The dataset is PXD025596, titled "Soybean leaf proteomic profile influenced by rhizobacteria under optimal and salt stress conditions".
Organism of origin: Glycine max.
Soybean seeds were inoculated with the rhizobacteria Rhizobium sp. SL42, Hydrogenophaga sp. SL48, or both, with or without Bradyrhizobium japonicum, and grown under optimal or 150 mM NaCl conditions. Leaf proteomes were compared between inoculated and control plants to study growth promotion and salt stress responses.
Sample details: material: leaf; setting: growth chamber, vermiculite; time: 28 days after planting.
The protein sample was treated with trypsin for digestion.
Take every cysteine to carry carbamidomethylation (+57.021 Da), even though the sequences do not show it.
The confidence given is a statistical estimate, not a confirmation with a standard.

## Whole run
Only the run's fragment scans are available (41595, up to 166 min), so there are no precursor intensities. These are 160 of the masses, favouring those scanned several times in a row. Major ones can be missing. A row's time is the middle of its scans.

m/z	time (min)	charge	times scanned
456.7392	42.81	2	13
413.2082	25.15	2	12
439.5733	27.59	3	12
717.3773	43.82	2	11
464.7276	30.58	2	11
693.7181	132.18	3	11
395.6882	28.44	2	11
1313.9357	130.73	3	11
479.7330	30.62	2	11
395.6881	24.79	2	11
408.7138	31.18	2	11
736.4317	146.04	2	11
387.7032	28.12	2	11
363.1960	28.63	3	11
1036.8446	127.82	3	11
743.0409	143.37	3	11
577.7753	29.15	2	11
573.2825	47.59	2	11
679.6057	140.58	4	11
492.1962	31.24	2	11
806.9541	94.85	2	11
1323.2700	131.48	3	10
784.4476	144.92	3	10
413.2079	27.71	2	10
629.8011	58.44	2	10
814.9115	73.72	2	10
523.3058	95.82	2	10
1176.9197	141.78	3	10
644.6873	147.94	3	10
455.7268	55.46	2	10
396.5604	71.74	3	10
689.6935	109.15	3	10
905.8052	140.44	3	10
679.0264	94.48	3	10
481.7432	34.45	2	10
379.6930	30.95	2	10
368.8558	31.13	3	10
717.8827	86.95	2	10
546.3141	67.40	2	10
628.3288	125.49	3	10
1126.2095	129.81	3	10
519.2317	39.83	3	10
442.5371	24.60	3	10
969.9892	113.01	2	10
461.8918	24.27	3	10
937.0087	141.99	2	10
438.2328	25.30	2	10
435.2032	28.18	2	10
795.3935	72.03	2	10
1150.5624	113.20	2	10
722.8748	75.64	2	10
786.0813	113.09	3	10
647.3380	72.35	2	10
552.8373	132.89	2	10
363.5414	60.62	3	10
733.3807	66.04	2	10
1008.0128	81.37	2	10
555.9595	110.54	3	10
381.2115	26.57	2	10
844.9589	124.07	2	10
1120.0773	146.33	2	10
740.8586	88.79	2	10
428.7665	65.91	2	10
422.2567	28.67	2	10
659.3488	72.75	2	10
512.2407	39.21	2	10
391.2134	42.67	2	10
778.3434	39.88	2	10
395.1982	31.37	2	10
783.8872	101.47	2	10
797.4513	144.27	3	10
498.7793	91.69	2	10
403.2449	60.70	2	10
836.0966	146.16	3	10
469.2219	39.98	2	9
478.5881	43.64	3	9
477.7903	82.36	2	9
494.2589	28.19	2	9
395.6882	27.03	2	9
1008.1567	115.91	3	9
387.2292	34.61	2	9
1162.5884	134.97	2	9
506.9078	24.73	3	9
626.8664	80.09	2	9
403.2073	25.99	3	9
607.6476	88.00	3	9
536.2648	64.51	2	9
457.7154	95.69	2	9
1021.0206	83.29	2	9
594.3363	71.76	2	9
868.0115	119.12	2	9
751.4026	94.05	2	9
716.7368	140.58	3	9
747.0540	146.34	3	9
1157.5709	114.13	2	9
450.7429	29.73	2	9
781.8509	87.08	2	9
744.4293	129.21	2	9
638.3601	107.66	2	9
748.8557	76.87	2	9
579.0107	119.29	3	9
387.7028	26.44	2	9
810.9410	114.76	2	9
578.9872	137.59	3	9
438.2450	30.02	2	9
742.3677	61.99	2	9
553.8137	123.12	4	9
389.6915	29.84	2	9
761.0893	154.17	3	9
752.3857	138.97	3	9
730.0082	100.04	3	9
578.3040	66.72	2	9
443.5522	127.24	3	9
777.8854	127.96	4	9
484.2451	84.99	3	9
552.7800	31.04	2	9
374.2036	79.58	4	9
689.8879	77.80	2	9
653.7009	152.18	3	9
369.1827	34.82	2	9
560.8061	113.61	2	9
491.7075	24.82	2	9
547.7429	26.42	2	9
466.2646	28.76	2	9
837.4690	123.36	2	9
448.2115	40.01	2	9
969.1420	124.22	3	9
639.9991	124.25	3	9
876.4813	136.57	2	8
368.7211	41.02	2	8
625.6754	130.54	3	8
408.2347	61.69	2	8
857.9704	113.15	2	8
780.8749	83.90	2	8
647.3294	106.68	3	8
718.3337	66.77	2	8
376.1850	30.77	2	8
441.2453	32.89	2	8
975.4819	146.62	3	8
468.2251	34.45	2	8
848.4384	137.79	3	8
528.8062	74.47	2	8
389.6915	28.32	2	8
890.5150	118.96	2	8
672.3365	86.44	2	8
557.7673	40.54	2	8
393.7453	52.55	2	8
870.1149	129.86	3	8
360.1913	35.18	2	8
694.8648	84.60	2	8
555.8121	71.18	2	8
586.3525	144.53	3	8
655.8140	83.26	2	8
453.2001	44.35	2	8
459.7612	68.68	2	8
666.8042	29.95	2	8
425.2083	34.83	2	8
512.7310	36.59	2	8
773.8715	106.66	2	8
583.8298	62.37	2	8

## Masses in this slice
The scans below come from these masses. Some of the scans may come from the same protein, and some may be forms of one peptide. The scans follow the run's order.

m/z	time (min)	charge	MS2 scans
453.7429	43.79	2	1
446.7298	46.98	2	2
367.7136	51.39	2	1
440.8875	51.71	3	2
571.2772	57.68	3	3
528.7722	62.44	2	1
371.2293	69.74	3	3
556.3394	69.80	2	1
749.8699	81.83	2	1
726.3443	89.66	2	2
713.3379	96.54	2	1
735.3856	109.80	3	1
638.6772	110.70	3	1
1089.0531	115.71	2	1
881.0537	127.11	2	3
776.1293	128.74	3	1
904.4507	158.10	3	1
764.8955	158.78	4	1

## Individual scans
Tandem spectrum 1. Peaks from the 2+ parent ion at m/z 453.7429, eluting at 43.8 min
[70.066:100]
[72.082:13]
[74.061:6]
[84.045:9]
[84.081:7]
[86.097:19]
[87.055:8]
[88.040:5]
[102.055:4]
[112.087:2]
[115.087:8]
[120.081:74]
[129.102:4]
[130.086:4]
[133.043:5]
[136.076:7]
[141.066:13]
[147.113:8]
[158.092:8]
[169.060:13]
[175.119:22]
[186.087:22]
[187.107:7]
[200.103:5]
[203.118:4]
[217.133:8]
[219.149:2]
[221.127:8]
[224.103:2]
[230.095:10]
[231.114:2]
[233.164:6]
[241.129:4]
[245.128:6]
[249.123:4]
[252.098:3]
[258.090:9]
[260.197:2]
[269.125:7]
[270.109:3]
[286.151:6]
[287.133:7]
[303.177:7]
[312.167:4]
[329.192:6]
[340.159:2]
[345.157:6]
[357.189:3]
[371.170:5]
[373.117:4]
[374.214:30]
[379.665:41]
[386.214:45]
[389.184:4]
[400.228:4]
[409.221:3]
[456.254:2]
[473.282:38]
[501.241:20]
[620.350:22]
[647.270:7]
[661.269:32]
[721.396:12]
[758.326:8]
Potential peptides:
- ANTFVAQR [99%]
Protein: malate dehydrogenase (LOC100814078, C6TGD9)
Ion assignments: 175.119: y1 +R | 303.177: y2 +Q | 374.214: y3 +A | 473.282: y4 +V | 620.350: y5 +F | 721.396: y6 +T | 186.087: b2 +AN | 287.133: b3 +T | 286.151: y2-NH3 | 357.189: y3-NH3 | 456.254: y4-NH3 | 409.221: y7-H2O²⁺ | 169.060: b2-NH3 | 269.125: b3-H2O | 270.109: b3-NH3 | 158.092: a2 | 72.082: V immonium | 74.061: T immonium | 84.045: Q-NH3 immonium | 87.055: N immonium | 112.087: R-NH3 immonium | 120.081: F immonium
Probable co-eluting peptide: FPCDGPGR [z=2] - 245.128: b2 | 329.192: y3 | 386.214: y4 | 501.241: y5 | 661.269: y6 | 758.326: y7

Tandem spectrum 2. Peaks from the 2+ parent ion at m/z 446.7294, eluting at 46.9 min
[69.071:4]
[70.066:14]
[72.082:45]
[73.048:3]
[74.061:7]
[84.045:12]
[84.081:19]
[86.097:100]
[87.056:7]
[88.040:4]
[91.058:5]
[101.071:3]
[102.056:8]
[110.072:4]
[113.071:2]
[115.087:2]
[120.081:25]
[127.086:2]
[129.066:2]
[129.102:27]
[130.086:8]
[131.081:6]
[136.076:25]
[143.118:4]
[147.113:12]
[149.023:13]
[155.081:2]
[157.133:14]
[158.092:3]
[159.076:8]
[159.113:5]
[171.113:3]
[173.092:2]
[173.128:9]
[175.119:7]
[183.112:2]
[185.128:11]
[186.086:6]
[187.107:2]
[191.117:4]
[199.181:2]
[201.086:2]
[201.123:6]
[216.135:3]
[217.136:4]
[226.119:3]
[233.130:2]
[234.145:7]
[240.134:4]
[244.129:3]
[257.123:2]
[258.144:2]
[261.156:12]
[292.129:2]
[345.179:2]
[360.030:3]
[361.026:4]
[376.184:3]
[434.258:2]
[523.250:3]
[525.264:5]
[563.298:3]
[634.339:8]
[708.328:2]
Potential peptides:
- IANAFDNK [99%]
Protein: Mitogen-activated protein kinase (GLYMA_07G206200, I1KLU0)
Ion assignments: 147.113: y1 +K | 261.156: y2 +N | 376.184: y3 +D | 523.250: y4 +F | 708.328: y6 +NA | 185.128: b2 +IA | 129.102: y1-H2O | 130.086: y1-NH3 | 244.129: y2-NH3 | 157.133: a2 | 257.123: int. ANA | 84.081: K-NH3 immonium | 86.097: L/I immonium | 87.056: N immonium | 88.040: D immonium | 120.081: F immonium

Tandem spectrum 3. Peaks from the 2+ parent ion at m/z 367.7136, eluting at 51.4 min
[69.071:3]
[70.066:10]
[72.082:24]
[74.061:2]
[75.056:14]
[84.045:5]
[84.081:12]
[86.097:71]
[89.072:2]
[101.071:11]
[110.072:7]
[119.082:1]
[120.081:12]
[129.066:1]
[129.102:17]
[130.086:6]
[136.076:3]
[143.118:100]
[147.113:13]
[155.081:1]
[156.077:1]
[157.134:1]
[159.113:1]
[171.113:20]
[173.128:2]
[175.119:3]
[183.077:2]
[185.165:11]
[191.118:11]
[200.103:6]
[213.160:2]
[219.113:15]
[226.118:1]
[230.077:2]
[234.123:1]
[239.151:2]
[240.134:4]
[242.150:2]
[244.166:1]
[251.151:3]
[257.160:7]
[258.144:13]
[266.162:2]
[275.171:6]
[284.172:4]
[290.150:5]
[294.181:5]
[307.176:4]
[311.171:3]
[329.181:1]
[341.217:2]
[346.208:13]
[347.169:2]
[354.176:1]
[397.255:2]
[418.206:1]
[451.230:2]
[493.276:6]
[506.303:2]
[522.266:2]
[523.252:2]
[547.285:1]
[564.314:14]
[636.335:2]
Potential peptides:
- GIAFAQK [65%]
- GLAFAQK [30%]
Leucine and isoleucine cannot be told apart here.
Protein: malate dehydrogenase (LOC100814078, C6TGD9)
Ion assignments for the leading candidate: 147.113: y1 +K | 275.171: y2 +Q | 346.208: y3 +A | 493.276: y4 +F | 564.314: y5 +A | 171.113: b2 +GI | 242.150: b3 +A | 129.102: y1-H2O | 130.086: y1-NH3 | 257.160: y2-H2O | 258.144: y2-NH3 | 329.181: y3-NH3 | 547.285: y5-NH3 | 143.118: a2 | 191.118: int. AF-CO | 200.103: int. AQ | 219.113: int. AF | 290.150: int. AFA | 347.169: int. FAQ | 418.206: int. AFAQ | 84.045: Q-NH3 immonium | 84.081: K-NH3 immonium | 86.097: L/I immonium | 101.071: Q immonium | 120.081: F immonium

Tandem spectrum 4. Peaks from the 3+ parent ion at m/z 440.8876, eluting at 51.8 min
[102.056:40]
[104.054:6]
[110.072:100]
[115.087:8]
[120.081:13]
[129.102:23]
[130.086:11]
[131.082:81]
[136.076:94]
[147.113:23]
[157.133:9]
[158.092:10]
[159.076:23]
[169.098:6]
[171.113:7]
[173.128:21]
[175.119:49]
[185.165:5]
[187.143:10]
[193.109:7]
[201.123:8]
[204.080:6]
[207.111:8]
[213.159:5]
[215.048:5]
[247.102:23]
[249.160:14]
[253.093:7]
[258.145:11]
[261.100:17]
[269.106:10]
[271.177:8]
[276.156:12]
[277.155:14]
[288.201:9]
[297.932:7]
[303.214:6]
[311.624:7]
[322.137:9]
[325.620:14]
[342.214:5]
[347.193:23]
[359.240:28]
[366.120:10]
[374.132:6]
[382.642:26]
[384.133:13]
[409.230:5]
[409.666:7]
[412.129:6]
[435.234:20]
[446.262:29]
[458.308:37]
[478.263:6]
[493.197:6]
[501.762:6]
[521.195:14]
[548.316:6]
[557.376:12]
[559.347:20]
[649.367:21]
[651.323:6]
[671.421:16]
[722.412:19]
Potential peptides:
- HMDHENVVAIR [99%]
Protein: Mitogen-activated protein kinase (GLYMA_07G206200, I1KLU0)
Ion assignments: 175.119: y1 +R | 288.201: y2 +I | 359.240: y3 +A | 458.308: y4 +V | 557.376: y5 +V | 671.421: y6 +N | 269.106: b2 +HM | 384.133: b3 +D | 521.195: b4 +H | 261.100: b4²⁺ | 325.620: b5²⁺ +E | 382.642: b6²⁺ +N | 158.092: y1-NH3 | 271.177: y2-NH3 | 342.214: y3-NH3 | 366.120: b3-H2O | 374.132: b6-NH3²⁺ | 493.197: a4 | 102.056: E immonium | 104.054: M immonium | 110.072: H immonium

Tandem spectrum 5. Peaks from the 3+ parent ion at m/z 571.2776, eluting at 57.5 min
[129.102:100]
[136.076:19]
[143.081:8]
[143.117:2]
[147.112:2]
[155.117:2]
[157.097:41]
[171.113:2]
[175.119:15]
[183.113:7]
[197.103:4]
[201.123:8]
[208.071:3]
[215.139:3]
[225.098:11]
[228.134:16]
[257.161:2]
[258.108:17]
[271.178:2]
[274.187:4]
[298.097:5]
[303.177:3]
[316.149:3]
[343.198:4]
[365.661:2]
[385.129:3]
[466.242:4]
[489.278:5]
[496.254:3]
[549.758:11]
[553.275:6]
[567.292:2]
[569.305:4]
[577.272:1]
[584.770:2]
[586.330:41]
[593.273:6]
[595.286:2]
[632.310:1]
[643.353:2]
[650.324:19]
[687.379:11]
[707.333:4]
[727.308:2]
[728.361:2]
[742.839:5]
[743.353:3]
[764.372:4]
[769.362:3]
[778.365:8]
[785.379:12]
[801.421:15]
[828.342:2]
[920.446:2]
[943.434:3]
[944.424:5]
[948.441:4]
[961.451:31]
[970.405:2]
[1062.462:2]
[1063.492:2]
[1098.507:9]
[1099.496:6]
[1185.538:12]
Potential peptides:
- GVAADISHCNTPSQVR [99%]
Protein: malate dehydrogenase (LOC100814078, C6TGD9)
Ion assignments: 175.119: y1 +R | 274.187: y2 +V | 489.278: y4 +SQ | 586.330: y5 +P | 687.379: y6 +T | 801.421: y7 +N | 961.451: y8 +C | 1098.507: y9 +H | 549.758: y9²⁺ | 1185.538: y10 +S | 593.273: y10²⁺ | 707.333: y12²⁺ +DI | 742.839: y13²⁺ +A | 778.365: y14²⁺ +A | 157.097: b2 +GV | 228.134: b3 +A | 769.362: b15²⁺ | 257.161: y2-NH3 | 569.305: y5-NH3 | 943.434: y8-H2O | 944.424: y8-NH3 | 129.102: a2 | 143.081: int. AA | 143.117: int. VA-CO | 171.113: int. VA | 183.113: int. IS-H2O | 197.103: int. SH-CO | 201.123: int. IS | 225.098: int. SH | 258.108: int. AAD | 298.097: int. HC | 316.149: int. DIS | 385.129: int. SHC

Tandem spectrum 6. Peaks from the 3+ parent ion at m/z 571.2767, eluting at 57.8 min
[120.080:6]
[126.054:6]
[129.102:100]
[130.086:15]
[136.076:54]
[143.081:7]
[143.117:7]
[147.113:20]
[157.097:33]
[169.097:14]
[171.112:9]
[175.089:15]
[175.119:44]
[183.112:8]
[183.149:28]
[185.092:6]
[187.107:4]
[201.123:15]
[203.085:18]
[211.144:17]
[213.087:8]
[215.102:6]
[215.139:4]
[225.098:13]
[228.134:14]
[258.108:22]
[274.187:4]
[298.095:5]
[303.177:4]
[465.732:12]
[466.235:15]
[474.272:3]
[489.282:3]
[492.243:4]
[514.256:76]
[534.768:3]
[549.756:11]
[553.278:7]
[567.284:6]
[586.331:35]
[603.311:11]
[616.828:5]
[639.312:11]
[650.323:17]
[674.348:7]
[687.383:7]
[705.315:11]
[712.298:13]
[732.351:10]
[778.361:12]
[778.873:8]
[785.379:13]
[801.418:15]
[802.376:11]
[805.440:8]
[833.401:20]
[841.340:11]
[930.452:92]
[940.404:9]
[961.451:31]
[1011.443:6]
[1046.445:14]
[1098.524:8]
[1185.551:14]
The same precursor as scan 5 and at about the same time. Recurring here: that scan's y5, y6, y7, y8, y9, y9²⁺, y10 and y14²⁺.
Potential peptides:
- GVAADISHCNTPSQVR [99%]
Protein: malate dehydrogenase (LOC100814078, C6TGD9)
Ion assignments: 175.119: y1 +R | 274.187: y2 +V | 489.282: y4 +SQ | 586.331: y5 +P | 687.383: y6 +T | 801.418: y7 +N | 961.451: y8 +C | 1098.524: y9 +H | 549.756: y9²⁺ | 1185.551: y10 +S | 778.361: y14²⁺ | 157.097: b2 +GV | 228.134: b3 +A | 129.102: a2 | 258.108: int. AAD
Probable co-eluting peptide: IPPTEEIADR [z=2] - 211.144: b2 | 603.311: y5 | 732.351: y6 | 833.401: y7 | 930.452: y8

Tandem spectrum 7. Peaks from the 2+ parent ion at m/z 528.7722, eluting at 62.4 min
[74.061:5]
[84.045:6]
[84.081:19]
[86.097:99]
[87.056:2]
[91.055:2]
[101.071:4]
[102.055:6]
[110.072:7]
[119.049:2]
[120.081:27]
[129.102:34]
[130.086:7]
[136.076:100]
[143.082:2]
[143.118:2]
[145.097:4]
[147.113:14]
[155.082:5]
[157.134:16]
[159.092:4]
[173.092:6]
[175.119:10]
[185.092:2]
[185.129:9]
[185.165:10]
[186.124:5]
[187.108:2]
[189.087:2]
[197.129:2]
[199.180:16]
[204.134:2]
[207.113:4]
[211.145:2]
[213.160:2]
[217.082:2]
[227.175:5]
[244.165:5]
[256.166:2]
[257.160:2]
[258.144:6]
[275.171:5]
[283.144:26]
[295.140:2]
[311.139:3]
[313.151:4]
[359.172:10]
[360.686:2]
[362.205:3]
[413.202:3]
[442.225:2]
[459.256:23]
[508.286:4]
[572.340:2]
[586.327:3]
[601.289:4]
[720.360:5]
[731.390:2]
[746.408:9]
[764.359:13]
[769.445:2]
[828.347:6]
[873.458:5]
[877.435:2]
Potential peptides:
- YFSSLPSQK [99%]
Protein: AB hydrolase-1 domain-containing protein (LOC100775473, I1NID8)
Ion assignments: 147.113: y1 +K | 275.171: y2 +Q | 362.205: y3 +S | 459.256: y4 +P | 572.340: y5 +L | 746.408: y7 +SS | 311.139: b2 +YF | 129.102: y1-H2O | 130.086: y1-NH3 | 257.160: y2-H2O | 258.144: y2-NH3 | 764.359: b7-H2O | 283.144: a2 | 185.092: int. PS | 211.145: int. LP | 295.140: int. PSQ-H2O | 313.151: int. PSQ | 84.045: Q-NH3 immonium | 84.081: K-NH3 immonium | 86.097: L/I immonium | 101.071: Q immonium | 120.081: F immonium | 136.076: Y immonium

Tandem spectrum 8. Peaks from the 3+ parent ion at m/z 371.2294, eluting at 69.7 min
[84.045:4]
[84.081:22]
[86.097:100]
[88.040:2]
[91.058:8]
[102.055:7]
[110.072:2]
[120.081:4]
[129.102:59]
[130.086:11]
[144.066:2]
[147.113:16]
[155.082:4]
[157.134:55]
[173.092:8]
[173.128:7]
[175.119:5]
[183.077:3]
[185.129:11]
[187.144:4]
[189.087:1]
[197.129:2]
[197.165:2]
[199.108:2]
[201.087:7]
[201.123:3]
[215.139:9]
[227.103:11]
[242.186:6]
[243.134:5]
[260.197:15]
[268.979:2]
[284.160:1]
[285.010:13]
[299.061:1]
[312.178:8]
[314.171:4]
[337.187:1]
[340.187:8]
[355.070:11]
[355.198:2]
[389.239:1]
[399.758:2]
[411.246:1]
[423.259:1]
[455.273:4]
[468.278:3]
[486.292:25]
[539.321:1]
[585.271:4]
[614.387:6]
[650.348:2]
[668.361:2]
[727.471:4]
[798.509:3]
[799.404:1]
Potential peptides:
- ALEALKPELK [99%]
Protein: malate dehydrogenase (LOC100814078, C6TGD9)
Ion assignments: 147.113: y1 +K | 260.197: y2 +L | 389.239: y3 +E | 486.292: y4 +P | 614.387: y5 +K | 727.471: y6 +L | 798.509: y7 +A | 399.758: y7²⁺ | 185.129: b2 +AL | 314.171: b3 +E | 129.102: y1-H2O | 130.086: y1-NH3 | 242.186: y2-H2O | 468.278: y4-H2O | 455.273: y8-H2O²⁺ | 157.134: a2 | 173.092: int. EA-CO | 183.077: int. EA-H2O | 199.108: int. PE-CO | 201.087: int. EA | 215.139: int. LE-CO | 227.103: int. PE | 243.134: int. LE | 337.187: int. KPE-H2O | 340.187: int. PEL | 355.198: int. KPE | 84.045: E-H2O immonium | 84.081: K-NH3 immonium | 86.097: L/I immonium | 102.055: E immonium

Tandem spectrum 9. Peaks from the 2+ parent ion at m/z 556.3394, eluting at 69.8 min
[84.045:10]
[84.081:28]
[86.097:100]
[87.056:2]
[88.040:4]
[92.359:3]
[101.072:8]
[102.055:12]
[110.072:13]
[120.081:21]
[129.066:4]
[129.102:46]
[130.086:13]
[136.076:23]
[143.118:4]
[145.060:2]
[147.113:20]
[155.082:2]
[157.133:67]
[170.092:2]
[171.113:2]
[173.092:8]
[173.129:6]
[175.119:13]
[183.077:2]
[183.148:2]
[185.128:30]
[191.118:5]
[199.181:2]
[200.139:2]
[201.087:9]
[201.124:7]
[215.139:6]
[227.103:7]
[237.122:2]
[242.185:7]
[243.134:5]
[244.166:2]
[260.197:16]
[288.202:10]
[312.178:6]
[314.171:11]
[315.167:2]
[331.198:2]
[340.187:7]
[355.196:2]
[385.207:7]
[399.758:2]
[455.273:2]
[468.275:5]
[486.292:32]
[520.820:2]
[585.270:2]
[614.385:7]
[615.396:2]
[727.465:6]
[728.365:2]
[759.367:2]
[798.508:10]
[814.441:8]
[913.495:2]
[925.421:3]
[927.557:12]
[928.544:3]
Same neutral mass as scan 8, in a different charge state and at about the same time. Shared peaks include scan 8's b3, y1, y2, y4, y5, y6, y7 and y7²⁺.
Potential peptides:
- ALEALKPELK [99%]
Protein: malate dehydrogenase (LOC100814078, C6TGD9)
Ion assignments: 147.113: y1 +K | 260.197: y2 +L | 486.292: y4 +PE | 614.385: y5 +K | 727.465: y6 +L | 798.508: y7 +A | 399.758: y7²⁺ | 927.557: y8 +E | 520.820: y9²⁺ +L | 185.128: b2 +AL | 314.171: b3 +E | 385.207: b4 +A | 129.102: y1-H2O | 130.086: y1-NH3 | 242.185: y2-H2O | 455.273: y8-H2O²⁺ | 157.133: a2 | 173.092: int. EA-CO | 183.077: int. EA-H2O | 201.087: int. EA | 215.139: int. LE-CO | 227.103: int. PE | 243.134: int. LE | 340.187: int. PEL | 355.196: int. KPE | 84.045: E-H2O immonium | 84.081: K-NH3 immonium | 86.097: L/I immonium | 102.055: E immonium

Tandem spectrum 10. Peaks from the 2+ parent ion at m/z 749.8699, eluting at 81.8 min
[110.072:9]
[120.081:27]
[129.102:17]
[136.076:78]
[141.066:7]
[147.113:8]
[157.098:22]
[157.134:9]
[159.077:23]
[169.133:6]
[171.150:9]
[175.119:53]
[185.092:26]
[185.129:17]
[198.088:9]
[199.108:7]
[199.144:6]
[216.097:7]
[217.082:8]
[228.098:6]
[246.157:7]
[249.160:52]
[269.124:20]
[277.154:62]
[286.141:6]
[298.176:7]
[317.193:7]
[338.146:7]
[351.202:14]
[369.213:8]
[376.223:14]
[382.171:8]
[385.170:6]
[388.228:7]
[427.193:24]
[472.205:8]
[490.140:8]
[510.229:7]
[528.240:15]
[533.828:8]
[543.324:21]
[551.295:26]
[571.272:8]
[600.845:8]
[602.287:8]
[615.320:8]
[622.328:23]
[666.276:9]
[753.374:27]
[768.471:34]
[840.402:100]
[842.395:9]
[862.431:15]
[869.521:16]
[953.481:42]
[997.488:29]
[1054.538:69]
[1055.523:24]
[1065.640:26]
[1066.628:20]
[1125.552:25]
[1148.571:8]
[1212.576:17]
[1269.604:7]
Potential peptides:
- AGTGSATLSMAYAAAR [99%]
Protein: malate dehydrogenase (LOC100814078, C6TGD9)
Ion assignments: 175.119: y1 +R | 246.157: y2 +A | 317.193: y3 +A | 388.228: y4 +A | 551.295: y5 +Y | 622.328: y6 +A | 753.374: y7 +M | 840.402: y8 +S | 953.481: y9 +L | 1054.538: y10 +T | 1125.552: y11 +A | 1269.604: y13 +GS | 269.124: b4-H2O | 427.193: b6-H2O | 528.240: b7-H2O | 141.066: int. GT-H2O | 159.077: int. GT | 198.088: int. GTG-H2O | 216.097: int. GTG | 136.076: Y immonium
Probable co-eluting peptide: IYVVTDSGDDDPVTPKPGTLR [z=3] - 277.154: b2 | 376.223: b3 | 543.324: y5 | 768.471: y7 | 869.521: y8 | 1065.640: y10

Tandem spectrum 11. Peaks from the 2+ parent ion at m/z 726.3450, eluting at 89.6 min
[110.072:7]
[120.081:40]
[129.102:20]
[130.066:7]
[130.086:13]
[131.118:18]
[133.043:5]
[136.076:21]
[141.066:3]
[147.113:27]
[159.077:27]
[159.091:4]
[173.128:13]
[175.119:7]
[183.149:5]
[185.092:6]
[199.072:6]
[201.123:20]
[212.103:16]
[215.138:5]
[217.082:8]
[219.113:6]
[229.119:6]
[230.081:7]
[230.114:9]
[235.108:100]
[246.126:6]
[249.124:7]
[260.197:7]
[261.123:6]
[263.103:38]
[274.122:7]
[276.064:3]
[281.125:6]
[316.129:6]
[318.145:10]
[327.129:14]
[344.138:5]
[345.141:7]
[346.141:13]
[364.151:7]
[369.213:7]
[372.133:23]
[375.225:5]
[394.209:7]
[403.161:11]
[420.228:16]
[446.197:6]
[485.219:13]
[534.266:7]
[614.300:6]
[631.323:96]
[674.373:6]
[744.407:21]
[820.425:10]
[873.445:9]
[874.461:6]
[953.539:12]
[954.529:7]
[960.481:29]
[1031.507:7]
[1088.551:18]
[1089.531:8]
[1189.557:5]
Potential peptides:
- DFTGASELPNCLK [99%]
Protein: malate dehydrogenase (LOC100814078, C6TGD9)
Ion assignments: 147.113: y1 +K | 260.197: y2 +L | 420.228: y3 +C | 534.266: y4 +N | 631.323: y5 +P | 744.407: y6 +L | 873.445: y7 +E | 960.481: y8 +S | 263.103: b2 +DF | 364.151: b3 +T | 129.102: y1-H2O | 130.086: y1-NH3 | 614.300: y5-NH3 | 346.141: b3-H2O | 403.161: b4-H2O | 235.108: a2 | 141.066: int. TG-H2O | 159.077: int. TG | 199.072: int. SE-H2O | 212.103: int. PN | 217.082: int. SE | 230.114: int. TGA | 246.126: int. CL-CO | 249.124: int. FT | 274.122: int. CL | 345.141: int. GASE | 372.133: int. PNC | 485.219: int. LPNC | 120.081: F immonium | 133.043: C(cam) immonium

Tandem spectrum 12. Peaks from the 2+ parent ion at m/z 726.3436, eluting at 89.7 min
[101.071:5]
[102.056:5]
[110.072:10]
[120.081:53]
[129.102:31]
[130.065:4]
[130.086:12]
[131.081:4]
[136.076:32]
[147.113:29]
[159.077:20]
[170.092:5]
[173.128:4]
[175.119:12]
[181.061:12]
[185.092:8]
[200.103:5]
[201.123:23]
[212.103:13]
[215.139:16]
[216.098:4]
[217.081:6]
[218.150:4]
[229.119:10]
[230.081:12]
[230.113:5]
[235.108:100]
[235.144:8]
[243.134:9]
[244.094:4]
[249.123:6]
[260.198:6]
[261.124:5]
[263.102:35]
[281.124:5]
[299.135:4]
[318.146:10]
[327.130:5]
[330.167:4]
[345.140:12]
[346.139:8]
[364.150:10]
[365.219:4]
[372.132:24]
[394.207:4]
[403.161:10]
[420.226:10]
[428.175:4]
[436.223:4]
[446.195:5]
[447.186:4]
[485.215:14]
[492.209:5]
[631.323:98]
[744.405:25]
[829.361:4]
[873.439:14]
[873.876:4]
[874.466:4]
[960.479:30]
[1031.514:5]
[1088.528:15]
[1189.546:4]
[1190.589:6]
Same precursor as scan 11 and at about the same time. Recurring here: that scan's b3, y1, y2, y3, y5, y6, y7 and y8.
Potential peptides:
- DFTGASELPNCLK [99%]
Protein: malate dehydrogenase (LOC100814078, C6TGD9)
Ion assignments: 147.113: y1 +K | 260.198: y2 +L | 420.226: y3 +C | 631.323: y5 +PN | 744.405: y6 +L | 873.439: y7 +E | 960.479: y8 +S | 1031.514: y9 +A | 1088.528: y10 +G | 263.102: b2 +DF | 364.150: b3 +T | 492.209: b5 +GA | 129.102: y1-H2O | 130.086: y1-NH3 | 346.139: b3-H2O | 403.161: b4-H2O | 235.108: a2 | 131.081: int. TG-CO | 159.077: int. TG | 212.103: int. PN | 215.139: int. EL-CO | 216.098: int. GAS | 217.081: int. SE | 230.113: int. TGA | 243.134: int. EL | 249.123: int. FT | 330.167: int. SEL | 345.140: int. GASE | 372.132: int. PNC | 485.215: int. LPNC | 102.056: E immonium | 120.081: F immonium

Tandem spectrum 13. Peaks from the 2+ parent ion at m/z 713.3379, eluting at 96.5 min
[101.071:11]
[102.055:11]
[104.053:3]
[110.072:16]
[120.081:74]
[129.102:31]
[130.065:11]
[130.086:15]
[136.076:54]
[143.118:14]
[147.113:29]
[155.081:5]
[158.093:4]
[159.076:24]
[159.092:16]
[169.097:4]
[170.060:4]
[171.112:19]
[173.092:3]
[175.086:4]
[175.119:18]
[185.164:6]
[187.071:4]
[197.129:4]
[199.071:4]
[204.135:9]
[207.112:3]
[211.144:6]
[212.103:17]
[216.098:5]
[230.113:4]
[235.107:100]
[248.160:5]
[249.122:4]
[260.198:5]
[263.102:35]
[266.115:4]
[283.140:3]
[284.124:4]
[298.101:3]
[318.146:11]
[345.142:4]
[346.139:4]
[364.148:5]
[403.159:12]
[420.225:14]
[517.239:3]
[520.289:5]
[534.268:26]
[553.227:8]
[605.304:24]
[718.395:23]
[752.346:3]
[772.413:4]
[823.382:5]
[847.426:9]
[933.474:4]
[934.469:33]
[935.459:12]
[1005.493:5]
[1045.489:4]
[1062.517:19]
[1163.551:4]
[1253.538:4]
Potential peptides:
- DFTGASELANCLK [99%]
Protein: a variant or close relative of malate dehydrogenase (LOC100814078, C6TGD9)
Ion assignments: 147.113: y1 +K | 260.198: y2 +L | 420.225: y3 +C | 534.268: y4 +N | 605.304: y5 +A | 718.395: y6 +L | 847.426: y7 +E | 934.469: y8 +S | 1005.493: y9 +A | 1062.517: y10 +G | 1163.551: y11 +T | 263.102: b2 +DF | 364.148: b3 +T | 129.102: y1-H2O | 130.086: y1-NH3 | 517.239: y4-NH3 | 1045.489: y10-NH3 | 346.139: b3-H2O | 403.159: b4-H2O | 235.107: a2 | 159.076: int. TG | 212.103: int. TGA-H2O | 216.098: int. GAS | 230.113: int. TGA | 249.122: int. FT | 102.055: E immonium | 120.081: F immonium

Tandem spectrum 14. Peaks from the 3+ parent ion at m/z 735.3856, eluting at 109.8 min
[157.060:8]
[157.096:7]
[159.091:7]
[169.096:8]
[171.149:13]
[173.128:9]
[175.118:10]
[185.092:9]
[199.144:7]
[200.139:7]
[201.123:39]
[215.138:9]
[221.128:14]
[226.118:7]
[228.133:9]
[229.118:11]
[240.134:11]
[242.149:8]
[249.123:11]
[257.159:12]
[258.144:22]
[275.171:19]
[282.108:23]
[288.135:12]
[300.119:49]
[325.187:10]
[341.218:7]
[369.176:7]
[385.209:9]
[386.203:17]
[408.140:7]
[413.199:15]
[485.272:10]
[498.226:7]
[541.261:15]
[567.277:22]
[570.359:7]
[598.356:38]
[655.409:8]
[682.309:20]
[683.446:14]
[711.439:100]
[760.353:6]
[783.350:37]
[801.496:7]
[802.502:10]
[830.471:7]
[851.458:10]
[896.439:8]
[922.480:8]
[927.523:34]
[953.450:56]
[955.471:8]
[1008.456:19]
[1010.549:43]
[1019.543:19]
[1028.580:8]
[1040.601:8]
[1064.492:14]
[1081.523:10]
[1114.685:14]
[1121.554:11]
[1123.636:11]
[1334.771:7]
Potential peptides:
- KGVEALIPSDLQGLTDYEQK [99%]
Protein: a variant or close relative of malate dehydrogenase (LOC100814078, C6TGD9)
Ion assignments: 275.171: y2 +QK | 567.277: y4 +YE | 682.309: y5 +D | 783.350: y6 +T | 896.439: y7 +L | 953.450: y8 +G | 1081.523: y9 +Q | 541.261: y9²⁺ | 485.272: b5 | 598.356: b6 +L | 711.439: b7 +I | 1010.549: b10 +PSD | 1123.636: b11 +L | 257.159: y2-H2O | 258.144: y2-NH3 | 386.203: y3-H2O | 1064.492: y9-NH3 | 169.096: b2-NH3 | 570.359: a6 | 683.446: a7 | 157.096: int. GV | 185.092: int. PS | 201.123: int. VE-CO | 215.138: int. LT | 229.118: int. VE | 242.149: int. LQ | 282.108: int. PSD-H2O | 300.119: int. PSD | 408.140: int. DYE

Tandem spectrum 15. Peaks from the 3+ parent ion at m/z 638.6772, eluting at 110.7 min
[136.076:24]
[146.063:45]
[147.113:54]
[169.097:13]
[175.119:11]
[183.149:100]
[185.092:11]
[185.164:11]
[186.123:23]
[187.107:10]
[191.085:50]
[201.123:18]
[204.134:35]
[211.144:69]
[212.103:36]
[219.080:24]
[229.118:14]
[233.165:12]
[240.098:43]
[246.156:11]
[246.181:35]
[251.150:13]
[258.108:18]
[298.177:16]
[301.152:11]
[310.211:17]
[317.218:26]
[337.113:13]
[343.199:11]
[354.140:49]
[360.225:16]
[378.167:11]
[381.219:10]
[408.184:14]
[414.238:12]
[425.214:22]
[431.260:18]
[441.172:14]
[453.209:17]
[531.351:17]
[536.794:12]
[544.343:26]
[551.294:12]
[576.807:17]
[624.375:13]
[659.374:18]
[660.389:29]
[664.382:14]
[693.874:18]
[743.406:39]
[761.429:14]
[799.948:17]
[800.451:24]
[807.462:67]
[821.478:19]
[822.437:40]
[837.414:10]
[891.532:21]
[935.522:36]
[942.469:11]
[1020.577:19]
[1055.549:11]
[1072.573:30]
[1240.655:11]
Potential peptides:
- MSPLVSNLHLYDIANVK [99%]
Protein: malate dehydrogenase (LOC100814078, C6TGD9)
Ion assignments: 147.113: y1 +K | 246.181: y2 +V | 360.225: y3 +N | 431.260: y4 +A | 544.343: y5 +I | 659.374: y6 +D | 822.437: y7 +Y | 935.522: y8 +L | 1072.573: y9 +H | 536.794: y9²⁺ | 693.874: y12²⁺ +SNL | 743.406: y13²⁺ +V | 799.948: y14²⁺ +L | 219.080: b2 +MS | 343.199: y3-NH3 | 414.238: y4-NH3 | 1055.549: y9-NH3 | 191.085: a2 | 298.177: int. SPL | 301.152: int. VSN | 310.211: int. PLV | 624.375: int. PLVSNL | 136.076: Y immonium | 800.451: y14²⁺ M+1

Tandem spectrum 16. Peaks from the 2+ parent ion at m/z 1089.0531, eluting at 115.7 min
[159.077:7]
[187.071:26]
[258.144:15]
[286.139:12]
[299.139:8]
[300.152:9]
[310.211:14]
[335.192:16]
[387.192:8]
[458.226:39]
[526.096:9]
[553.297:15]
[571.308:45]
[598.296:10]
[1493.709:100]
Potential peptides:
- TGVEALIPSDLQGLTDYEQK [90%]
Protein: malate dehydrogenase (LOC100814078, C6TGD9)
Ion assignments: 1493.709: y13 | 159.077: b2 +TG | 258.144: b3 +V | 387.192: b4 +E | 458.226: b5 +A | 571.308: b6 +L | 553.297: b6-H2O | 286.139: int. GVE

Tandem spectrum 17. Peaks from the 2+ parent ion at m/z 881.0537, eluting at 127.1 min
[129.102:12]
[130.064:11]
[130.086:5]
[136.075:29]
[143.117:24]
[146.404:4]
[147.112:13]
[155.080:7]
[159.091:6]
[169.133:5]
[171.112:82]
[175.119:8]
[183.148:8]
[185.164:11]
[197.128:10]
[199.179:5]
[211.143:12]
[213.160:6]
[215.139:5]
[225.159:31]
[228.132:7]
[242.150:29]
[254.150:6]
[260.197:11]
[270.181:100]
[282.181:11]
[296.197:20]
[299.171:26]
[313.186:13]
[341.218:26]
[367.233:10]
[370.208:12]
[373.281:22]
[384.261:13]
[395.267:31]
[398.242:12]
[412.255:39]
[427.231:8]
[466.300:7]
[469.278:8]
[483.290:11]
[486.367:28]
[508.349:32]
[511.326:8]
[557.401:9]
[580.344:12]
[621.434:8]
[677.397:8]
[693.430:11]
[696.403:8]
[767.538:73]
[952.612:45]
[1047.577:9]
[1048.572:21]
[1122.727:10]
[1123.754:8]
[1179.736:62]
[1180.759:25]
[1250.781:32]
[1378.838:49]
Potential peptides:
- VAVLGAAGGIGQPLALLIK [99%]
Protein: a variant or close relative of malate dehydrogenase (LOC100814078, C6TGD9)
Ion assignments: 147.112: y1 +K | 260.197: y2 +I | 373.281: y3 +L | 486.367: y4 +L | 557.401: y5 +A | 767.538: y7 +PL | 952.612: y9 +GQ | 1122.727: y11 +GI | 1179.736: y12 +G | 1250.781: y13 +A | 1378.838: y15 +GA | 171.112: b2 +VA | 270.181: b3 +V | 511.326: b6 +LGA | 696.403: b9 +AGG | 129.102: y1-H2O | 130.086: y1-NH3 | 143.117: a2 | 183.148: int. PL-CO | 185.164: int. VL-CO | 211.143: int. PL | 213.160: int. VL | 228.132: int. GGI | 242.150: int. LGA | 282.181: int. PLA | 299.171: int. IGQ | 313.186: int. LGAA | 341.218: int. AVLG | 395.267: int. PLAL | 508.349: int. PLALL | 621.434: int. PLALLI

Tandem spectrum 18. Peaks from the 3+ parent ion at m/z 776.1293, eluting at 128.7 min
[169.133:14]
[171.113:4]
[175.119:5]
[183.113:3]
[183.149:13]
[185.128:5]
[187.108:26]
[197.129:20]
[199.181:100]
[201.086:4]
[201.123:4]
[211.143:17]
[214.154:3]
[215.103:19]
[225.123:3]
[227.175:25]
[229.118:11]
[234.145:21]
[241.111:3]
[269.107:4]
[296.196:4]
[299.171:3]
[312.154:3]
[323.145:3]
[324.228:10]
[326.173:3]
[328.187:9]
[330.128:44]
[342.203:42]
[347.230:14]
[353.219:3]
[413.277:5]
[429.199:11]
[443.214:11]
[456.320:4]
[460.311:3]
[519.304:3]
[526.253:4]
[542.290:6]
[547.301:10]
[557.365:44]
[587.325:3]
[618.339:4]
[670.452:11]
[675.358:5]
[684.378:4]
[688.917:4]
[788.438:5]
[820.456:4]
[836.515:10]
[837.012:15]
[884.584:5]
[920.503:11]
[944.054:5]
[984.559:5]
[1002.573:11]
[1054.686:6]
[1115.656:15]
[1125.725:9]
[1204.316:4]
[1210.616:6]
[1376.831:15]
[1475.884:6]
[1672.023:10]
Potential peptides:
- LIDVDVPVVGGHAGITILPLLSK [99%]
Protein: malate dehydrogenase (LOC100814078, C6TGD9)
Ion assignments: 234.145: y2 +SK | 347.230: y3 +L | 460.311: y4 +L | 557.365: y5 +P | 670.452: y6 +L | 884.584: y8 +TI | 1054.686: y10 +GI | 1125.725: y11 +A | 1376.831: y14 +GGH | 688.917: y14²⁺ | 1475.884: y15 +V | 1672.023: y17 +PV | 836.515: y17²⁺ | 227.175: b2 +LI | 342.203: b3 +D | 199.181: a2 | 169.133: int. VP-CO | 171.113: int. GI | 183.113: int. LS-H2O | 183.149: int. LP-CO | 187.108: int. DV-CO | 197.129: int. VP | 201.123: int. LS | 211.143: int. LP | 215.103: int. DV | 229.118: int. ID | 296.196: int. VPV | 312.154: int. DVP | 323.145: int. GGHA | 324.228: int. ILP | 328.187: int. IDV | 330.128: int. DVD | 353.219: int. PVVG | 429.199: int. DVDV | 443.214: int. IDVD | 547.301: int. PVVGGH | 837.012: y17²⁺ M+1

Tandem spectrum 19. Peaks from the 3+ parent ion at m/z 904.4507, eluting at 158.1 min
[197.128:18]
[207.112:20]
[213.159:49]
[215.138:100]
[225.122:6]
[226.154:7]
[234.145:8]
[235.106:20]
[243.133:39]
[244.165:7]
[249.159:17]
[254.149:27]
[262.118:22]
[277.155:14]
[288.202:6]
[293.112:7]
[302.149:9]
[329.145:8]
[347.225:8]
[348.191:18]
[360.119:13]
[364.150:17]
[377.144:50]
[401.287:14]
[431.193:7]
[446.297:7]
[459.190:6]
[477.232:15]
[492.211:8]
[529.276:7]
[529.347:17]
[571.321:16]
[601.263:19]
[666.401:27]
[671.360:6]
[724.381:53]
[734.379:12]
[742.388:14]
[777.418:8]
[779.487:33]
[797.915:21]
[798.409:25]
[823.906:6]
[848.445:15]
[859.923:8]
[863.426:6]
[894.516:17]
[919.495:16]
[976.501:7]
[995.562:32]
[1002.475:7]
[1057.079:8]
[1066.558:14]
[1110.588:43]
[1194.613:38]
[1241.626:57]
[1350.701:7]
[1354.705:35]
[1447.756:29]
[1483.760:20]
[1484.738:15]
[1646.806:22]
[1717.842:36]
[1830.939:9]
Potential peptides:
- EIFNDVYIAYELMDTDLHQIIR [99%]
Protein: Mitogen-activated protein kinase (GLYMA_07G206200, I1KLU0)
Ion assignments: 288.202: y2 +IR | 401.287: y3 +I | 529.347: y4 +Q | 666.401: y5 +H | 779.487: y6 +L | 894.516: y7 +D | 995.562: y8 +T | 1110.588: y9 +D | 1241.626: y10 +M | 1354.705: y11 +L | 1483.760: y12 +E | 742.388: y12²⁺ | 1646.806: y13 +Y | 823.906: y13²⁺ | 1717.842: y14 +A | 1830.939: y15 +I | 243.133: b2 +EI | 225.122: b2-H2O | 601.263: b5-H2O | 215.138: a2 | 207.112: int. AY-CO | 235.106: int. AY | 249.159: int. YI-CO | 262.118: int. FN | 277.155: int. YI | 293.112: int. YE | 329.145: int. NDV | 348.191: int. YIA | 364.150: int. AYE | 377.144: int. FND | 477.232: int. IAYE | 492.211: int. NDVY

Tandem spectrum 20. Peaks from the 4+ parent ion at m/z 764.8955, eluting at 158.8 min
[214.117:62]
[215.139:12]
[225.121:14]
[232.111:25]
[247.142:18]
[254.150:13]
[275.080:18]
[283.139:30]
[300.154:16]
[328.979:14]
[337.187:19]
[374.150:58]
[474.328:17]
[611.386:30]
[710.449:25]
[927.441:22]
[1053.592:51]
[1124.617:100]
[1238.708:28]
Potential peptides:
- VNCVGGDTHNVFVYGSLLADEVVHTLLK [90%]
Protein: Putative gamma-glutamylcyclotransferase (LOC100527521, C6T4K7)
Ion assignments: 474.328: y4 | 611.386: y5 +H | 710.449: y6 +V | 1053.592: y9 +DEV | 1124.617: y10 +A | 214.117: b2 +VN | 374.150: b3 +C | 215.139: int. TL | 247.142: int. VF | 275.080: int. NC | 300.154: int. LAD

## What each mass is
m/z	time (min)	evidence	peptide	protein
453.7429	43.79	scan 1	ANTFVAQR	malate dehydrogenase (C6TGD9)
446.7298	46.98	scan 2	IANAFDNK	Mitogen-activated protein kinase (I1KLU0)
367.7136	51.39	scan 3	GIAFAQK (I or L uncertain)	malate dehydrogenase (C6TGD9)
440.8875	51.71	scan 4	HMDHENVVAIR	Mitogen-activated protein kinase (I1KLU0)
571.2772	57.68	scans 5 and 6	GVAADISHCNTPSQVR	malate dehydrogenase (C6TGD9)
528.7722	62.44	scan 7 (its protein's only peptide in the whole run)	YFSSLPSQK	AB hydrolase-1 domain-containing protein (I1NID8) (rests on one peptide)
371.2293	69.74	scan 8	ALEALKPELK	malate dehydrogenase (C6TGD9)
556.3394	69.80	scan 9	ALEALKPELK	malate dehydrogenase (C6TGD9)
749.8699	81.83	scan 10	AGTGSATLSMAYAAAR	malate dehydrogenase (C6TGD9)
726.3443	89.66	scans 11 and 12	DFTGASELPNCLK	malate dehydrogenase (C6TGD9)
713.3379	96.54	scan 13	DFTGASELANCLK	a variant or close relative of malate dehydrogenase (C6TGD9)
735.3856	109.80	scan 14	KGVEALIPSDLQGLTDYEQK	a variant or close relative of malate dehydrogenase (C6TGD9)
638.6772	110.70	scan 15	MSPLVSNLHLYDIANVK	malate dehydrogenase (C6TGD9)
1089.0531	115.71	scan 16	TGVEALIPSDLQGLTDYEQK	malate dehydrogenase (C6TGD9)
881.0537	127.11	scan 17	VAVLGAAGGIGQPLALLIK	a variant or close relative of malate dehydrogenase (C6TGD9)
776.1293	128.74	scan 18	LIDVDVPVVGGHAGITILPLLSK	malate dehydrogenase (C6TGD9)
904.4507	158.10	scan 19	EIFNDVYIAYELMDTDLHQIIR	Mitogen-activated protein kinase (I1KLU0)
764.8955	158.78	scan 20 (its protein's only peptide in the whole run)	VNCVGGDTHNVFVYGSLLADEVVHTLLK	Putative gamma-glutamylcyclotransferase (C6T4K7) (rests on one peptide)

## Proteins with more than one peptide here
- Scans 1, 3, 5, 6, 8, 9, 10, 11, 12, 13, 14, 15, 16, 17 and 18: 12 peptides of malate dehydrogenase (LOC100814078, C6TGD9) or of its close relatives.
- Scans 2, 4 and 19: 3 peptides of Mitogen-activated protein kinase (GLYMA_07G206200, I1KLU0). These scans cover residues 132-139, 154-164 and 173-194 of its 433 residues.